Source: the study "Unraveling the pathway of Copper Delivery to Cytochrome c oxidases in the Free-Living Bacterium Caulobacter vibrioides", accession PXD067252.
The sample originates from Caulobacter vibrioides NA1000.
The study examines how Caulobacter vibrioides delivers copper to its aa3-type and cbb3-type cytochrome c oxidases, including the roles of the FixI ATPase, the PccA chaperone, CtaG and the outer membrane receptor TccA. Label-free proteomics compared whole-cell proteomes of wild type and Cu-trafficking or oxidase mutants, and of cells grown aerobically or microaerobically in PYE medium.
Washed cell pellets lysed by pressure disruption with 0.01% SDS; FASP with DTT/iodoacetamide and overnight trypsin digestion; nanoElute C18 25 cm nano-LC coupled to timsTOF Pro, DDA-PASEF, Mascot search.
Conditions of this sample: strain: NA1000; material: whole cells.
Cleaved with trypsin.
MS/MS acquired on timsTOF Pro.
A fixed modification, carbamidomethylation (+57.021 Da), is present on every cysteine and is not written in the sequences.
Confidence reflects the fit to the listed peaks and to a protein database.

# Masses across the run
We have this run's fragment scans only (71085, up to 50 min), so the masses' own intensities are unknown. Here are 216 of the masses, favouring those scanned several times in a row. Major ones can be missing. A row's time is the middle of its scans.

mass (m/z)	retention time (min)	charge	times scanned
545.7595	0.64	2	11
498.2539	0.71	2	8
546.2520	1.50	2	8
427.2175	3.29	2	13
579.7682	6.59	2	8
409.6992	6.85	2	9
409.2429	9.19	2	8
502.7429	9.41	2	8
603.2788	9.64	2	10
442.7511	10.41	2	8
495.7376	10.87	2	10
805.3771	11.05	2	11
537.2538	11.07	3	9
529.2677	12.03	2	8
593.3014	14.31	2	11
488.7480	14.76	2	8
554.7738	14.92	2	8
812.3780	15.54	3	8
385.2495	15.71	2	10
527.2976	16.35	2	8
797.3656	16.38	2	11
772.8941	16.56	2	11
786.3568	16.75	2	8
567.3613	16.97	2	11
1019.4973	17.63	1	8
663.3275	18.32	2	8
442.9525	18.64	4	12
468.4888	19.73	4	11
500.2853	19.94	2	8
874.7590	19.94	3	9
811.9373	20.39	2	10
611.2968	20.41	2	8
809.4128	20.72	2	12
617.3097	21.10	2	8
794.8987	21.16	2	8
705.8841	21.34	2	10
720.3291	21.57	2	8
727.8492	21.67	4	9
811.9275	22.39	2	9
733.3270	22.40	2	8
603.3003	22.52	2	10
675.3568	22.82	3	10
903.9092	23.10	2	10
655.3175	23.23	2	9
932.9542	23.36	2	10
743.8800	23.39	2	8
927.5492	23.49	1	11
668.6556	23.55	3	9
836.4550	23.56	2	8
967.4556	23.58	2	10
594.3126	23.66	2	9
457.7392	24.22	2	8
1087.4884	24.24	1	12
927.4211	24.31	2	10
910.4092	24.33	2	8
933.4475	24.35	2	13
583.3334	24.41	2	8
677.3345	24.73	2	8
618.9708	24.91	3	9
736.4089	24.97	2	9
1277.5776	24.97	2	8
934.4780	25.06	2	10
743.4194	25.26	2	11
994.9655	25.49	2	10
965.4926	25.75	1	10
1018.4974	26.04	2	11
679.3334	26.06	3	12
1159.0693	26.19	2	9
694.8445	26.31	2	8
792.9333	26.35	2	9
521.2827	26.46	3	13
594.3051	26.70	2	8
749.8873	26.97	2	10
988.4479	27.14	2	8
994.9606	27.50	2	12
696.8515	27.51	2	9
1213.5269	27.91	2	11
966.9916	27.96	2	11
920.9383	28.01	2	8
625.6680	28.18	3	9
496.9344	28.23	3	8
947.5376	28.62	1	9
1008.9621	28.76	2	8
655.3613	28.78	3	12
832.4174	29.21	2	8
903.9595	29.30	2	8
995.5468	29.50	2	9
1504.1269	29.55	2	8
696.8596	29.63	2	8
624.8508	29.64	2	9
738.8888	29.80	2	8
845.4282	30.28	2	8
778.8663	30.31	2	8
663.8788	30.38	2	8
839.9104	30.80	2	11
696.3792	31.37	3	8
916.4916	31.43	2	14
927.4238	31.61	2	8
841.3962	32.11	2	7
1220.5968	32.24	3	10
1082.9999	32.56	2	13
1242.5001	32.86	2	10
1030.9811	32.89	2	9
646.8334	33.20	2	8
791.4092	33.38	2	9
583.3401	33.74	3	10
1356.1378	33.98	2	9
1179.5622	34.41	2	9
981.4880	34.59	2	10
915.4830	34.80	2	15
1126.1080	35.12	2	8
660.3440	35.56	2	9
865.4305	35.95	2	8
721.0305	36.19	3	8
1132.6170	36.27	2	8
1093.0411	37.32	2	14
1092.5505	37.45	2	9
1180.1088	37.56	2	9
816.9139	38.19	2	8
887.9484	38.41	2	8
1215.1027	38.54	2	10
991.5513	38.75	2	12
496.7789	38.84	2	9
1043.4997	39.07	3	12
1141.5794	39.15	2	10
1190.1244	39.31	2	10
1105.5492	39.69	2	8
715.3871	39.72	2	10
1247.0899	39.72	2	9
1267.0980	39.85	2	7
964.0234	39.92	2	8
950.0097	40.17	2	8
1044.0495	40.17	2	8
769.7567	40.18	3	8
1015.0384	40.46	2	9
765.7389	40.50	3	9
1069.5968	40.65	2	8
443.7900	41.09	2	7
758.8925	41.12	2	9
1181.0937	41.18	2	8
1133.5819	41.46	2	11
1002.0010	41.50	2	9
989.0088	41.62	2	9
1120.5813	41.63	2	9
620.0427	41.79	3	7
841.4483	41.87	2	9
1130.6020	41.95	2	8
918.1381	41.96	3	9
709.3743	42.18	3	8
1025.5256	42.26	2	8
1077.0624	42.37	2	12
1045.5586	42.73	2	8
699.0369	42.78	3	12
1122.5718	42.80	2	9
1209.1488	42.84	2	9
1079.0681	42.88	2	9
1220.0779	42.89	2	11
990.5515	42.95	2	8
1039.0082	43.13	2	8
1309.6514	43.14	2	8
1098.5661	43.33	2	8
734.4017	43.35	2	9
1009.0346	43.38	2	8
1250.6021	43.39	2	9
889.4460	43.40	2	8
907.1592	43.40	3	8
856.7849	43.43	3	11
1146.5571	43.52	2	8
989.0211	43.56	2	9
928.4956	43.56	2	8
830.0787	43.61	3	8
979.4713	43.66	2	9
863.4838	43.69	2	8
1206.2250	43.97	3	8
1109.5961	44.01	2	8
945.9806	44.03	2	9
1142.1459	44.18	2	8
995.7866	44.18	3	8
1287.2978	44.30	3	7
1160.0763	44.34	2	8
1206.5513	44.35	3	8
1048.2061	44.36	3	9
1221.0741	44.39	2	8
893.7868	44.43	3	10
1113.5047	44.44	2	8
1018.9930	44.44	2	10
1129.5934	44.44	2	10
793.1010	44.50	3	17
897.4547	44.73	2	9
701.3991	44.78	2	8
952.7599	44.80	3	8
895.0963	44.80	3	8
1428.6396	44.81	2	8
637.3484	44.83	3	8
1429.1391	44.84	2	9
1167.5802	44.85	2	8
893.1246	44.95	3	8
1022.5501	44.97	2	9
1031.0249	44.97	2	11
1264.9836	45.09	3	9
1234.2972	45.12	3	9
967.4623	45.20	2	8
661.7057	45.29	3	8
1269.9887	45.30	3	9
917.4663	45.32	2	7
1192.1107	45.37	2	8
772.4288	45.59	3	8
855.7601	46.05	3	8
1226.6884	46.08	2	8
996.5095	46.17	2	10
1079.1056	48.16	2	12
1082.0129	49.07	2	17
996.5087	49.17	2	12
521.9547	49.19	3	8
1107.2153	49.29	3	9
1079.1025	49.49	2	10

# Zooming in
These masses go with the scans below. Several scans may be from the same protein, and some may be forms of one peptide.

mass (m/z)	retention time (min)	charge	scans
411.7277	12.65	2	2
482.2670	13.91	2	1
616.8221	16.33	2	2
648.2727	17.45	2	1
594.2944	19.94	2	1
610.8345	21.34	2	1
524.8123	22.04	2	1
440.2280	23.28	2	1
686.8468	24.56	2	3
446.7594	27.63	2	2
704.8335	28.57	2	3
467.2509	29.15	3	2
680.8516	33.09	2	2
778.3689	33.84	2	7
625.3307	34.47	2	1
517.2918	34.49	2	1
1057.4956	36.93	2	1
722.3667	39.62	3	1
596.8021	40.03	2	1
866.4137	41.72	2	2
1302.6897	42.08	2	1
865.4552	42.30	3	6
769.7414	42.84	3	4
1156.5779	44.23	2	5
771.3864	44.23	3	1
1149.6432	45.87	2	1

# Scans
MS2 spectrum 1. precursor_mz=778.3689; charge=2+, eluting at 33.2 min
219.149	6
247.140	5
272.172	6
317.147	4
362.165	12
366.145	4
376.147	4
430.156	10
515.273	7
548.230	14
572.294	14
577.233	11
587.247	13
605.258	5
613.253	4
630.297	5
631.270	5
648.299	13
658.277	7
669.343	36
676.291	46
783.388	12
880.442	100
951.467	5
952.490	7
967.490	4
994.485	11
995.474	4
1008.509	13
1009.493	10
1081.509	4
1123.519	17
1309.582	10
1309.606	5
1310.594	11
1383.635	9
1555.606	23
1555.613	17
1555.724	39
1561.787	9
Possible sequences:
  FVDADGAPNPGGWPR: 0.99
Assigned peaks: 880.442 is y8; 676.291 is b7; 1555.724 is parent; 669.343 is y6; 1123.519 is y11; 548.230 is b5; 572.294 is y5; 648.299 is a7; 1008.509 is y10; 587.247 is b6-18; 783.388 is y7; 362.165 is b3; 1310.594 is y13+i; 1309.582 is y13; 515.273 is y4; 658.277 is b7-18; 219.149 is a2; 272.172 is y2; 951.467 is y9; 605.258 is b6; 247.140 is b2

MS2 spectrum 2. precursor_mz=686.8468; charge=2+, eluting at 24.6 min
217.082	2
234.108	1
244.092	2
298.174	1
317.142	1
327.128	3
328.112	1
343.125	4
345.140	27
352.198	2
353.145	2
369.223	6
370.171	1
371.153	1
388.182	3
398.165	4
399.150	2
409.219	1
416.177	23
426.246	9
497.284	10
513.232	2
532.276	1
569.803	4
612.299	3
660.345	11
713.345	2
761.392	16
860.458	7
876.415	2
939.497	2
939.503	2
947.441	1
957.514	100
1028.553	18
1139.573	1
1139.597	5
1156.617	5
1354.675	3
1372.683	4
Possible sequences:
  TDQAPVTYAGPPR: 0.99
Assigned peaks: 957.514 is y9; 345.140 is b3; 416.177 is b4; 1028.553 is y10; 761.392 is y7; 660.345 is y6; 497.284 is y5; 426.246 is y4; 860.458 is y8; 369.223 is y3; 1156.617 is y11; 569.803 is y11-18^2; 398.165 is b4-18; 1372.683 is parent; 612.299 is b6; 327.128 is b3-18; 388.182 is a4; 352.198 is y3-17; 713.345 is b7; 513.232 is b5; 939.503 is y9-18; 244.092 is int. DQ; 217.082 is b2; 876.415 is b8; 399.150 is b4-17; 409.219 is y4-17; 947.441 is b9; 1139.573 is y11-17; 317.142 is a3; 298.174 is int. PVT; 328.112 is b3-17; 532.276 is int. PVTYA

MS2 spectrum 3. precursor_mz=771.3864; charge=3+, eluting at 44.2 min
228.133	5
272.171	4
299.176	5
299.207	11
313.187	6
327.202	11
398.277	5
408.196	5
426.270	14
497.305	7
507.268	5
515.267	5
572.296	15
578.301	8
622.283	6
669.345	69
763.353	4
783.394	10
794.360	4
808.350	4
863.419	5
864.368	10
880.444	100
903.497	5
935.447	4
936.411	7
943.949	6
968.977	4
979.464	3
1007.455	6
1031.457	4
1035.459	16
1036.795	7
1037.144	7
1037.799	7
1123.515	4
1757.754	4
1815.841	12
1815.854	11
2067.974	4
Against scan 1, the neutral mass is about 756.41 Da heavier. The peaks in common include that scan's y2, y4, y5, y6, y7, y8 and y11.
Possible sequences:
  GLGVVAPYFVDADGAPNPGGWPR: 0.99
Assigned peaks: 880.444 is y8; 669.345 is y6; 572.296 is y5; 426.270 is b5; 1815.841 is y17; 327.202 is b4; 299.207 is a4; 783.394 is y7; 497.305 is b6; 943.949 is y18^2; 622.283 is int. PYFVD; 863.419 is y8-17; 228.133 is b3; 515.267 is y4; 398.277 is a5; 272.171 is y2; 935.447 is y18-17^2; 2067.974 is y20-17; 1123.515 is y11

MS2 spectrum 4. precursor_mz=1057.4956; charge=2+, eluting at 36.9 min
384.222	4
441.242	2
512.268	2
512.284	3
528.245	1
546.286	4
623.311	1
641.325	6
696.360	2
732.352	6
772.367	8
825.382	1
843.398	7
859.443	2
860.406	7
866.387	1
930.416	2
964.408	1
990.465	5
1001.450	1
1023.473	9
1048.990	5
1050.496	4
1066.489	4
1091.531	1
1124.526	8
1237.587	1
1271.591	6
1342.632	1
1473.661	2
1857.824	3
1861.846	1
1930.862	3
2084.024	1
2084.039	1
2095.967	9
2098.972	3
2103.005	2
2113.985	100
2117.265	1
Possible sequences:
  LAAQGAEMAFTYQGEELER: 0.99
Assigned peaks: 2113.985 is parent; 1023.473 is y8; 772.367 is b8; 1124.526 is y9; 843.398 is b9; 860.406 is y7; 732.352 is y6; 641.325 is b7; 1271.591 is y10; 1048.990 is parent-17^2; 990.465 is b10; 384.222 is b4; 546.286 is y4; 512.284 is b6; 441.242 is b5; 1473.661 is y12; 825.382 is b9-18; 1091.531 is b11; 1342.632 is y11; 623.311 is b7-18

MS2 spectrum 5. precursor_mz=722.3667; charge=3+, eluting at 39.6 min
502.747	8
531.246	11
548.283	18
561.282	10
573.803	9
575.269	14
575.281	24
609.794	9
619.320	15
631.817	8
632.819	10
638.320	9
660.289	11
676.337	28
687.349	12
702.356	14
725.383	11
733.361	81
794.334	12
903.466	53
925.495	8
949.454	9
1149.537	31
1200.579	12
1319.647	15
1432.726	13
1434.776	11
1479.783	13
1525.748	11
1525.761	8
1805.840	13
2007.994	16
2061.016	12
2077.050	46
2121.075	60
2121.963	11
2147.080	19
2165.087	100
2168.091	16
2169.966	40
Possible sequences: unknown

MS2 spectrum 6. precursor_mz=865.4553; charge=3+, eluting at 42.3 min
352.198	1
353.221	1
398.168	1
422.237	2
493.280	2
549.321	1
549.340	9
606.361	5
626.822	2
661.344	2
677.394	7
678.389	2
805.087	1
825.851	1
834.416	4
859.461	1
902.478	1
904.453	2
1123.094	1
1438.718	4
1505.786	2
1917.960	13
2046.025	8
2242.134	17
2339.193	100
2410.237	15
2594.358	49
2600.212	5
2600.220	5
Possible sequences:
  LAAPPVGAPGPLDWPHLAPANDVYR: 0.90
Assigned peaks: 2339.193 is y22; 2594.358 is parent; 2242.134 is y21; 2410.237 is y23; 1917.960 is y17; 549.340 is b6; 2046.025 is y19; 677.394 is b8; 606.361 is b7; 1438.718 is y12; 834.416 is y7; 422.237 is int. PPVGA; 626.822 is y11^2; 859.461 is parent-18^3; 353.221 is b4; 398.168 is int. PAND

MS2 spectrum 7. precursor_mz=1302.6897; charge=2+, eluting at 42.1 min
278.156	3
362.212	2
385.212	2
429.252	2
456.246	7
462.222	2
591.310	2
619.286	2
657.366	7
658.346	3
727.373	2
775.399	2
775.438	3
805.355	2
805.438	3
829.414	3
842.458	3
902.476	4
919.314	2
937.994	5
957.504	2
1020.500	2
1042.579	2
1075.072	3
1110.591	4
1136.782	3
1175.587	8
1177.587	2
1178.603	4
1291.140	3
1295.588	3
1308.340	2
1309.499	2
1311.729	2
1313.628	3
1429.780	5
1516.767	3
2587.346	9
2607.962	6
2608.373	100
Possible sequences:
  EIAAAYIASGLDPDKATIFPQSAVR: 0.60
  anything else: 0.40
Assigned peaks: 1175.587 is b12; 657.366 is y6; 456.246 is b5; 1429.780 is y13; 1110.591 is y21^2; 1075.072 is y20^2; 658.346 is y12-17^2; 385.212 is b4

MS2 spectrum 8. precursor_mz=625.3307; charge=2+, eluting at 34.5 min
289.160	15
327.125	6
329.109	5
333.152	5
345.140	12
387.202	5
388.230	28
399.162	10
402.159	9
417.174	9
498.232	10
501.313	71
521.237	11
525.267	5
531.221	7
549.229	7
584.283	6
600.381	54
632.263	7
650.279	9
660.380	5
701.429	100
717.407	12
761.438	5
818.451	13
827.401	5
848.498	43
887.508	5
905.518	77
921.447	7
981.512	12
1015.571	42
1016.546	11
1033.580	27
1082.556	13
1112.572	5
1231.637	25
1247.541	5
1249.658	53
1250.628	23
Possible sequences:
  TDQGFTVLVNR: 0.99
Assigned peaks: 701.429 is y6; 905.518 is y8; 501.313 is y4; 600.381 is y5; 1249.658 is parent; 848.498 is y7; 1015.571 is y9-18; 388.230 is y3; 1033.580 is y9; 289.160 is y2; 345.140 is b3; 1016.546 is y9-17; 521.237 is a5; 650.279 is b6; 402.159 is b4; 632.263 is b6-18; 531.221 is b5-18; 549.229 is b5; 327.125 is b3-18; 887.508 is y8-18; 333.152 is int. QGF

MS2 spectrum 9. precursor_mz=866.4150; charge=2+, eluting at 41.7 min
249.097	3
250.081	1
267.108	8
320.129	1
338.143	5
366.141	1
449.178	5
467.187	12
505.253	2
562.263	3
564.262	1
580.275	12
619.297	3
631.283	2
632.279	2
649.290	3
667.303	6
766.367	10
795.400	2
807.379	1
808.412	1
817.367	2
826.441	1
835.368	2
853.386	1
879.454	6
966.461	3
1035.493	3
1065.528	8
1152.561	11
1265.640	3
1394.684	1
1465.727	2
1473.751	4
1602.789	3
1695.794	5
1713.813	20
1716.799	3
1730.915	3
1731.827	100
Possible sequences:
  EHAELSWIFNCVAR: 0.99
Assigned peaks: 1731.827 is parent; 467.187 is b4; 580.275 is b5; 1152.561 is y9; 766.367 is y6; 267.108 is b2; 1065.528 is y8; 879.454 is y7; 667.303 is b6; 449.178 is b4-18; 338.143 is b3; 619.297 is y5; 966.461 is b8; 562.263 is b5-18; 1602.789 is y13; 1265.640 is y10; 249.097 is b2-18; 649.290 is b6-18; 505.253 is y4; 835.368 is b7-18; 1465.727 is y12; 1394.684 is y11; 853.386 is b7

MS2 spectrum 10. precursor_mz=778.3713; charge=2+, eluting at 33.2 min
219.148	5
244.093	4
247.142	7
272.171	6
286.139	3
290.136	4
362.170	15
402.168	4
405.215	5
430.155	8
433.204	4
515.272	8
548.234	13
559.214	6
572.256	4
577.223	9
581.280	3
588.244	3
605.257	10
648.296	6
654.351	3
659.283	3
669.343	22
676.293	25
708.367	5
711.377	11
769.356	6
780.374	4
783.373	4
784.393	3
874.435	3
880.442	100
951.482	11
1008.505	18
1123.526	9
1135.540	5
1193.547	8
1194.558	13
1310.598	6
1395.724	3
Same precursor as scan 1 and at about the same time. Shared peaks include scan 1's b7, y2, y4, y6, y8, y9, y10 and y11.
Possible sequences:
  FVDADGAPNPGGWPR: 0.99
Assigned peaks: 880.442 is y8; 676.293 is b7; 669.343 is y6; 1008.505 is y10; 362.170 is b3; 1194.558 is y12; 548.234 is b5; 951.482 is y9; 605.257 is b6; 1123.526 is y11; 515.272 is y4; 247.142 is b2; 272.171 is y2; 769.356 is parent-18^2; 648.296 is a7; 219.148 is a2; 405.215 is a4; 433.204 is b4; 244.093 is int. ADG; 286.139 is int. VDA

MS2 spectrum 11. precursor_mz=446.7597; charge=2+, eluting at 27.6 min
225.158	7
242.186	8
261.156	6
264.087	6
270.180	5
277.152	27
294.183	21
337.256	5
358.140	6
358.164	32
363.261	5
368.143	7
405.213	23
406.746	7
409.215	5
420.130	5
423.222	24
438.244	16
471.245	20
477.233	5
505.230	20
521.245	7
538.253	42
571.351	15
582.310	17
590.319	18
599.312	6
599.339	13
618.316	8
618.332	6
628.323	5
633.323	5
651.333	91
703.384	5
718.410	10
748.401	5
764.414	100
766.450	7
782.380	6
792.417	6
Possible sequences:
  KLLDEFK: 0.99
Assigned peaks: 764.414 is y6; 651.333 is y5; 538.253 is y4; 277.152 is y2-17; 423.222 is y3; 405.213 is y3-18; 294.183 is y2; 471.245 is int. LLDE; 505.230 is int. LDEF; 582.310 is b5-17; 438.244 is parent-17^2; 599.339 is b5; 242.186 is b2; 225.158 is b2-17; 633.323 is y5-18; 337.256 is b3-18

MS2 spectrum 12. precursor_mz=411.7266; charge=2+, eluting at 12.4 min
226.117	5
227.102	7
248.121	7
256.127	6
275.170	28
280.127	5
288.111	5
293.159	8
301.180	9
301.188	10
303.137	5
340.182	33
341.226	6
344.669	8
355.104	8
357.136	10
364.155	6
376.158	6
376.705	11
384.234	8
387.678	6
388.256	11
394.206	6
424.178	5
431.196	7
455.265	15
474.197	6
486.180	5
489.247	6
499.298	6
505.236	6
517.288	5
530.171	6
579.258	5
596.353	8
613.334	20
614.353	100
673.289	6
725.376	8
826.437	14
Possible sequences:
  AHPELAGK: 0.99
Assigned peaks: 614.353 is y6; 275.170 is y3; 388.256 is y4; 517.288 is y5

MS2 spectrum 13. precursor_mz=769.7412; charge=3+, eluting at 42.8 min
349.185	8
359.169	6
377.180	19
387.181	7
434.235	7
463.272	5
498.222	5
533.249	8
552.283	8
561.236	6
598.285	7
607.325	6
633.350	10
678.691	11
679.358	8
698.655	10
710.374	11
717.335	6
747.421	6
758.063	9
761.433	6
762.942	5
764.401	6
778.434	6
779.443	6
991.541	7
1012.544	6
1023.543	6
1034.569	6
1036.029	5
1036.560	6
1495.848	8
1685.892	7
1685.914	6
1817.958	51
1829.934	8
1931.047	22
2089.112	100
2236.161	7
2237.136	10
Possible sequences:
  AFGTIDFVVHSVAFANKNELK: 0.90
Assigned peaks: 2089.112 is y19; 1817.958 is y16; 1931.047 is y17; 377.180 is b4; 679.358 is y12^2; 349.185 is a4; 2236.161 is y20; 1685.892 is y15-17; 1034.569 is y9; 778.434 is y14^2; 359.169 is b4-18; 1036.560 is y19-17^2

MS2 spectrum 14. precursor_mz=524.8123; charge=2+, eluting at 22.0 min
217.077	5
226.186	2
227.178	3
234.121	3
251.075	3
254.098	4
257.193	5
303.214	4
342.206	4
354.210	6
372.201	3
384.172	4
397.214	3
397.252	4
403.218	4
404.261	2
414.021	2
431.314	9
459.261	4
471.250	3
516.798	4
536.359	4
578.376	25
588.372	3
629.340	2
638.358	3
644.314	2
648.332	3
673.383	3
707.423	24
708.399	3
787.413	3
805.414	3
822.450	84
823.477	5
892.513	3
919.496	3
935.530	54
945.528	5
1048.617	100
Possible sequences:
  LLDEFKKR: 0.99
Assigned peaks: 1048.617 is parent; 822.450 is y6; 935.530 is y7; 578.376 is y4; 707.423 is y5; 431.314 is y3; 354.210 is y5^2; 459.261 is y7-18^2; 303.214 is y2; 342.206 is b3; 403.218 is y6-17^2; 471.250 is b4; 805.414 is y6-17; 227.178 is b2

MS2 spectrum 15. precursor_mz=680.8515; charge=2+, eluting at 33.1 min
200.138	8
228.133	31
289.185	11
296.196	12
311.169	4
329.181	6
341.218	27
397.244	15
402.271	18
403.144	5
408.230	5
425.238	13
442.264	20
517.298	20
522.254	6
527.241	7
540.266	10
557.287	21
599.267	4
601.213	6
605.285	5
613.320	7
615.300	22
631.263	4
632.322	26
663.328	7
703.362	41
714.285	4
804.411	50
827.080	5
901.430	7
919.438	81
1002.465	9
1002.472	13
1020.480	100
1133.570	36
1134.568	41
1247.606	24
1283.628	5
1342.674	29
Possible sequences:
  INLTDTADDIAAK: 0.99
Assigned peaks: 1020.480 is y10; 919.438 is y9; 804.411 is y8; 703.362 is y7; 1134.568 is y11+i; 1133.570 is y11; 228.133 is b2; 341.218 is b3; 632.322 is y6; 1247.606 is y12; 615.300 is y6-17; 557.287 is b5; 517.298 is y5; 442.264 is b4; 402.271 is y4; 1002.472 is y10-18; 425.238 is b4-17; 289.185 is y3; 540.266 is b5-17; 200.138 is a2; 901.430 is y9-18; 329.181 is int. NLT; 403.144 is int. DTAD; 311.169 is int. NLT-18

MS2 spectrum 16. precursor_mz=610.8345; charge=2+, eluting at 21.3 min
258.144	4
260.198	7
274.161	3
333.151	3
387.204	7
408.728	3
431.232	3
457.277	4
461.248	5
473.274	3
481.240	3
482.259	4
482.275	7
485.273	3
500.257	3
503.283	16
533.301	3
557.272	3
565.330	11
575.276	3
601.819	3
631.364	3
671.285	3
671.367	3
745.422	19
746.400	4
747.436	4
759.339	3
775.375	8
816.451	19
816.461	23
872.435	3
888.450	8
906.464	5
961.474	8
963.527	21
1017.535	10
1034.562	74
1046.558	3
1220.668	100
Possible sequences:
  SVAFANKNELK: 0.99
Assigned peaks: 1220.668 is parent; 1034.562 is y9; 816.461 is y7; 963.527 is y8; 745.422 is y6; 503.283 is y4; 1017.535 is y9-17; 961.474 is b9; 387.204 is b4-18; 260.198 is y2; 461.248 is int. FANK; 258.144 is b3; 482.259 is y8^2; 481.240 is b9^2; 408.728 is y7^2; 485.273 is y4-18; 601.819 is parent-18^2

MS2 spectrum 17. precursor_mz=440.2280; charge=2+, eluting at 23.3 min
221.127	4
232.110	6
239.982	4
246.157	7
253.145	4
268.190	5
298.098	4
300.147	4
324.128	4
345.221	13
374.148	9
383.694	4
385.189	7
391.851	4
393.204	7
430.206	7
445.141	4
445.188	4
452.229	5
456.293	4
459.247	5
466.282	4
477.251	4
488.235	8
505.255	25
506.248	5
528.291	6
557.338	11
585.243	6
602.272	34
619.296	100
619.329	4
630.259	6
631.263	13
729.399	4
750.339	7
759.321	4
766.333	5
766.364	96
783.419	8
Relative to scan 9, this peptide measures about 852.37 Da lighter. Shared peaks include that scan's y4, y5 and y6.
Possible sequences:
  IFNCVAR: 0.99
Assigned peaks: 619.296 is y5; 766.364 is y6; 602.272 is y5-17; 505.255 is y4; 345.221 is y3; 374.148 is int. NCV; 488.235 is y4-17; 246.157 is y2; 445.188 is int. NCVA

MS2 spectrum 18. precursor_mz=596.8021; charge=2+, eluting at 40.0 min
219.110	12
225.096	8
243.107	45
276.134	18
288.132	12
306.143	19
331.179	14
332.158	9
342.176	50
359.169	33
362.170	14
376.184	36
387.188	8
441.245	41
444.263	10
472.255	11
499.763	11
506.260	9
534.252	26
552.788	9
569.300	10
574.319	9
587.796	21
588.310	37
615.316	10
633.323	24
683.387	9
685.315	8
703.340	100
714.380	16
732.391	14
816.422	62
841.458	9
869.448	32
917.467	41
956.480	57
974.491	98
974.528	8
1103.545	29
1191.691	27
Against scan 13, the neutral mass is about 1114.61 Da lighter. Shifted by that mass: scan 13's y16 to 703.340 (y6 here), y17 to 816.422 (y7 here), y19 to 974.491 (y9 here).
Possible sequences:
  AFGTIDFVVHS: 0.99
Assigned peaks: 703.340 is y6; 974.491 is y9; 816.422 is y7; 956.480 is y9-18; 342.176 is y3; 243.107 is y2; 441.245 is y4; 917.467 is y8; 588.310 is y5; 376.184 is int. IDF; 359.169 is b4-18; 1103.545 is y10-18; 587.796 is parent-18^2; 306.143 is int. FGT; 276.134 is b3; 362.170 is int. DFV; 288.132 is int. FGT-18; 219.110 is b2; 472.255 is b5-18; 387.188 is int. GTID; 225.096 is y2-18

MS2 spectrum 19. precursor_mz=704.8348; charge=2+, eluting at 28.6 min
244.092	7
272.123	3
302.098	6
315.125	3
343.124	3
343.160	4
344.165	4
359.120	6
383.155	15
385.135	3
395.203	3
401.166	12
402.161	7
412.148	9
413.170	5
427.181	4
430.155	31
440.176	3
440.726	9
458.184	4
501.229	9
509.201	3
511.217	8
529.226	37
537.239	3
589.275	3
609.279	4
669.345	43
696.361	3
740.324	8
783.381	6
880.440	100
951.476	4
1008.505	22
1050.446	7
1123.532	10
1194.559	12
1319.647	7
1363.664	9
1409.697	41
Relative to scan 1, the neutral mass is about 147.07 Da lighter. Shared peaks include that scan's y6, y7, y8, y9, y10 and y11. Moved by the same mass: that scan's b5 to 401.166 (b4 here), b6 to 458.184 (b5 here), b7 to 529.226 (b6 here).
Possible sequences:
  VDADGAPNPGGWPR: 0.99
Assigned peaks: 880.440 is y8; 669.345 is y6; 529.226 is b6; 1008.505 is y10; 383.155 is b4-18; 401.166 is b4; 1194.559 is y12; 1123.532 is y11; 501.229 is a6; 440.726 is y8^2; 511.217 is b6-18; 740.324 is b8; 244.092 is int. ADG; 783.381 is y7; 302.098 is int. DAD; 359.120 is int. DADG; 951.476 is y9; 609.279 is int. PNPGGW; 458.184 is b5; 440.176 is b5-18; 589.275 is y12-17^2

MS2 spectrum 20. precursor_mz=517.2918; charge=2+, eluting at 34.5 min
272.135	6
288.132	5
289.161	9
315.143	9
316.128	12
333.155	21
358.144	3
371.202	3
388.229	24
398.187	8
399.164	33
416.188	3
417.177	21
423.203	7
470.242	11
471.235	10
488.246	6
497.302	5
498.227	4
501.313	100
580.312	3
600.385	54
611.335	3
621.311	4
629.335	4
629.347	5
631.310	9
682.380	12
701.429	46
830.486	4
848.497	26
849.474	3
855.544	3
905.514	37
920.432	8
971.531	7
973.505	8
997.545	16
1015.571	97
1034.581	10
Compared with scan 8, the neutral mass is about 216.08 Da lighter. The peaks in common include scan 8's y2, y3, y4, y5, y6, y7 and y8. Moved by the same mass: that scan's b5 to 333.155 (b3 here).
Possible sequences:
  QGFTVLVNR: 0.99
Assigned peaks: 501.313 is y4; 600.385 is y5; 701.429 is y6; 905.514 is y8; 848.497 is y7; 388.229 is y3; 417.177 is b4-17; 333.155 is b3; 316.128 is b3-17; 315.143 is b3-18; 289.161 is y2; 272.135 is y2-17; 830.486 is y7-18; 629.335 is b6-17; 371.202 is y3-17; 416.188 is b4-18

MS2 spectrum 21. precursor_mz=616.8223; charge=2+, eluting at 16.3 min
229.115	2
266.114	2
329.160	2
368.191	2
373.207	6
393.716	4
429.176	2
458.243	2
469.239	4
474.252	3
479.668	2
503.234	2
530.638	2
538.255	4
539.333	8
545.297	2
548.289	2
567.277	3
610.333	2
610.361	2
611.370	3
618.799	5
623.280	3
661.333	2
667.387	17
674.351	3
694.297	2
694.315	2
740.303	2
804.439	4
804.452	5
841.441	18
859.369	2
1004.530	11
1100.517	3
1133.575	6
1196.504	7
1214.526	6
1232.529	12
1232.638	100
Possible sequences:
  VEAEHGAPVAPR: 0.99
Assigned peaks: 1232.638 is parent; 667.387 is y7; 1004.530 is y10; 539.333 is y5; 1133.575 is y11; 804.452 is y8; 623.280 is b6; 694.315 is b7; 229.115 is b2; 610.361 is y6; 458.243 is y9-18^2
Likely interfering peptide: MGSDPAQATPEK [z=2] - 373.207 is y3; 545.297 is y5; 841.441 is y8; 859.369 is b9

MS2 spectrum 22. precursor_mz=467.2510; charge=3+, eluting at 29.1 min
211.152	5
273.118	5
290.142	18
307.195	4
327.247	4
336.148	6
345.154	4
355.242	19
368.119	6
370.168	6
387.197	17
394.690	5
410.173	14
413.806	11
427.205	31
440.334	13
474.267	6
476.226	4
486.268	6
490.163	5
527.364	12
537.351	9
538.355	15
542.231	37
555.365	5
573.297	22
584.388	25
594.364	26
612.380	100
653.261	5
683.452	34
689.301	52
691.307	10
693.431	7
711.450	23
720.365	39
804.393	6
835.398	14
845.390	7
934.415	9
Possible sequences:
  RVVLSGVFDHDR: 0.99
Assigned peaks: 612.380 is b6; 689.301 is y5; 542.231 is y4; 683.452 is a7; 427.205 is y3; 594.364 is b6-18; 584.388 is a6; 711.450 is b7; 355.242 is b3; 290.142 is y2; 410.173 is y3-17; 527.364 is a5; 537.351 is b5-18; 845.390 is y7; 693.431 is b7-18; 368.119 is int. DHD; 336.148 is y5-18^2; 394.690 is y6^2; 273.118 is y2-17; 555.365 is b5; 345.154 is y5^2; 327.247 is a3
Likely interfering peptide: VDFSVPDR [z=2] - 387.197 is y3; 486.268 is y4; 573.297 is y5; 720.365 is y6; 835.398 is y7

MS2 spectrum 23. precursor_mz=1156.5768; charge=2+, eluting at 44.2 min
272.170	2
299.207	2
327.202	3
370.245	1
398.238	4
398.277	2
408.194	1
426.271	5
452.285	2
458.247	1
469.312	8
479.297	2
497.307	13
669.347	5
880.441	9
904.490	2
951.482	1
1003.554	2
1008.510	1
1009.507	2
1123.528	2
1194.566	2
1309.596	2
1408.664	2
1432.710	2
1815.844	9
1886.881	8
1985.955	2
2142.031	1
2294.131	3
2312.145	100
Same neutral mass as scan 3, in a different charge state and at about the same time. Shared peaks include scan 3's b4, b5, b6, y2, y6, y8, y11 and y17.
Possible sequences:
  GLGVVAPYFVDADGAPNPGGWPR: 0.99
Assigned peaks: 2312.145 is parent; 497.307 is b6; 1815.844 is y17; 880.441 is y8; 1886.881 is y18; 469.312 is a6; 669.347 is y6; 426.271 is b5; 327.202 is b4; 1985.955 is y19; 1003.554 is b10; 479.297 is b6-18; 272.170 is y2; 1123.528 is y11; 398.277 is a5; 1408.664 is y14; 904.490 is b9; 1194.566 is y12; 1309.596 is y13; 1432.710 is b15; 299.207 is a4; 458.247 is y3; 408.194 is int. PYF; 951.482 is y9; 1008.510 is y10; 2142.031 is y21

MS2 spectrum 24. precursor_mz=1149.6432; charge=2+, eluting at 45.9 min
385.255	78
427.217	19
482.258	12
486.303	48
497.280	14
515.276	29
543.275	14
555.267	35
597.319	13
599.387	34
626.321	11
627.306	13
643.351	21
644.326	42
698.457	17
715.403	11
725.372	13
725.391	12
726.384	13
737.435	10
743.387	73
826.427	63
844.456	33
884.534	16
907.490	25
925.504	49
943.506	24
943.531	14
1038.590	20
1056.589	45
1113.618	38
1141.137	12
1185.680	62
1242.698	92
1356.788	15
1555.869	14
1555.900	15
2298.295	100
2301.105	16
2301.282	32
Possible sequences:
  ETLTQAVTVLGPGFWVLTPLR: 0.99
Assigned peaks: 2298.295 is parent; 1242.698 is y11; 385.255 is y3; 743.387 is b7; 826.427 is b8-18; 1185.680 is y10; 925.504 is b9-18; 486.303 is y4; 1056.589 is b10; 644.326 is b6; 1113.618 is b11; 599.387 is y5; 943.506 is b9; 1038.590 is b10-18; 427.217 is b4-18; 698.457 is y6; 884.534 is y7; 1555.900 is y14; 1141.137 is parent-17^2; 715.403 is a7; 626.321 is b6-18

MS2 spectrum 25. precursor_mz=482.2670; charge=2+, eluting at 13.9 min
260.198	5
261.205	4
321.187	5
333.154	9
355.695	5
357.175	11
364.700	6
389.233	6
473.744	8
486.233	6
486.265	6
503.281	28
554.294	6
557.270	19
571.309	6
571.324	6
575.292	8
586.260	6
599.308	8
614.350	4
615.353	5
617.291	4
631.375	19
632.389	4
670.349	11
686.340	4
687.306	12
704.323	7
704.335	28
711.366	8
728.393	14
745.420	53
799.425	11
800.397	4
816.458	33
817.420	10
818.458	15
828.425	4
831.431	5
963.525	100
Compared with scan 16, this peptide measures about 257.14 Da lighter. Shared peaks include scan 16's y2, y4, y6 and y7. Moved by the same mass: that scan's b9 to 704.335 (b6 here).
Possible sequences:
  FANKNELK: 0.99
Assigned peaks: 963.525 is parent; 745.420 is y6; 816.458 is y7; 704.335 is b6; 503.281 is y4; 631.375 is y5; 728.393 is y6-17; 687.306 is b6-17; 357.175 is int. NEL; 817.420 is b7; 333.154 is b3; 575.292 is b5; 389.233 is y3; 486.233 is int. NKNE; 364.700 is y6-17^2; 260.198 is y2; 800.397 is b7-17; 614.350 is y5-17

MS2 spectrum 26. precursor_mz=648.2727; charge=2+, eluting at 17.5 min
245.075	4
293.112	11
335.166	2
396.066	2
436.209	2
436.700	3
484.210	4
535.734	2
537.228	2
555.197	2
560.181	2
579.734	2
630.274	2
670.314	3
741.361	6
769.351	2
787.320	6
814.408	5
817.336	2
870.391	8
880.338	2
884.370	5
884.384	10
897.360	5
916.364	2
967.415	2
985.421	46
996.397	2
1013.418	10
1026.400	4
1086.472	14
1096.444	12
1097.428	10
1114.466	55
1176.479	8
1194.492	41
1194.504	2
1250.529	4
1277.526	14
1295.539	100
Possible sequences:
  TPAERDAEDEY: 0.99
Assigned peaks: 1295.539 is parent; 1114.466 is b10; 985.421 is b9; 1194.492 is y10; 1086.472 is a10; 1096.444 is b10-18; 293.112 is y2-18; 1097.428 is y9; 1176.479 is y10-18; 870.391 is b8; 741.361 is b7; 897.360 is y7; 245.075 is int. ED; 484.210 is b9-18^2; 1026.400 is y8; 670.314 is b6; 967.415 is b9-18; 880.338 is y7-17; 555.197 is y4

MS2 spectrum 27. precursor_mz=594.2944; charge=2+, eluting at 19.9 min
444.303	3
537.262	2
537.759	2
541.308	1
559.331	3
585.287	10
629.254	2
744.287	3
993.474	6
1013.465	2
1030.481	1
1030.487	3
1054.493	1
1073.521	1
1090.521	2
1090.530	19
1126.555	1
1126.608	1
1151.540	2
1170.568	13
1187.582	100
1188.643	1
Possible sequences:
  PPMTSDDLRR: 0.99
Assigned peaks: 1187.582 is parent; 1090.530 is y9; 585.287 is parent-18^2; 993.474 is y8; 444.303 is y3; 744.287 is b7; 559.331 is y4; 1013.465 is b9; 629.254 is b6; 537.759 is y9-17^2+i; 537.262 is y9-17^2

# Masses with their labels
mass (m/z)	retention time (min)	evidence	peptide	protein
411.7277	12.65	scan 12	AHPELAGK	2-oxo-4-hydroxy-4-carboxy-5-ureidoimidazoline decarboxylase (A0A0H3CCU1)
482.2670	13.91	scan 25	FANKNELK	fabI
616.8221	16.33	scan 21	VEAEHGAPVAPR	Multidrug resistance protein (A0A0H3C4F6)
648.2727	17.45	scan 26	TPAERDAEDEY	NYN domain protein (A0A0H3C8E5)
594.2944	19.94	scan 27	PPMTSDDLRR	NYN domain protein (A0A0H3C8E5)
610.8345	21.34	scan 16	SVAFANKNELK	fabI
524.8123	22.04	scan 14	LLDEFKKR	NYN domain protein (A0A0H3C8E5)
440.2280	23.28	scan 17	IFNCVAR	trpS
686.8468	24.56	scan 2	TDQAPVTYAGPPR	trpS
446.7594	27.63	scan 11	KLLDEFK	NYN domain protein (A0A0H3C8E5)
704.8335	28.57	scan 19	VDADGAPNPGGWPR	SURF1-like protein (A0A0H3CAG2)
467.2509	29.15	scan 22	RVVLSGVFDHDR	SURF1-like protein (A0A0H3CAG2)
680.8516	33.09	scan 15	INLTDTADDIAAK	trpS
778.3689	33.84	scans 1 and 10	FVDADGAPNPGGWPR	SURF1-like protein (A0A0H3CAG2)
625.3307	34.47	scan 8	TDQGFTVLVNR	SURF1-like protein (A0A0H3CAG2)
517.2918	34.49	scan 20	QGFTVLVNR	SURF1-like protein (A0A0H3CAG2)
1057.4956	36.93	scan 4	LAAQGAEMAFTYQGEELER	fabI
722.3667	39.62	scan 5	no label	-
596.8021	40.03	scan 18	AFGTIDFVVHS	fabI
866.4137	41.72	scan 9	EHAELSWIFNCVAR	trpS
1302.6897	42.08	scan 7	EIAAAYIASGLDPDKATIFPQSAVR (uncertain)	trpS, if the peptide is right
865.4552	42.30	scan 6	LAAPPVGAPGPLDWPHLAPANDVYR	SURF1-like protein (A0A0H3CAG2)
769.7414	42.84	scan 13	AFGTIDFVVHSVAFANKNELK	fabI
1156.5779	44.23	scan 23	GLGVVAPYFVDADGAPNPGGWPR	SURF1-like protein (A0A0H3CAG2)
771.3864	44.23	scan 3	GLGVVAPYFVDADGAPNPGGWPR	SURF1-like protein (A0A0H3CAG2)
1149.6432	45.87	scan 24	ETLTQAVTVLGPGFWVLTPLR	SURF1-like protein (A0A0H3CAG2)

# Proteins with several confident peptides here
- Scans 1, 3, 6, 8, 10, 19, 20, 22, 23 and 24: 8 peptides of SURF1-like protein (CCNA_01847, A0A0H3CAG2). These scans cover residues 48-116 and 177-199 of its 245 residues.
- Scans 2, 9, 15 and 17: 4 peptides of Tryptophan--tRNA ligase (trpS, Q9AC05). These scans cover residues 2-14, 96-109 and 218-230 of its 344 residues. Scan 7 may belong here too.
- Scans 4, 13, 16, 18 and 25: 5 peptides of Enoyl-[acyl-carrier-protein] reductase [NADH] (fabI, A0A0H3CEH0). These scans cover residues 37-55 and 90-110 of its 271 residues.
- Scans 11, 14, 26 and 27: 4 peptides of NYN domain protein (CCNA_01619, A0A0H3C8E5). These scans cover residues 33-41, 148-157 and 188-198 of its 198 residues.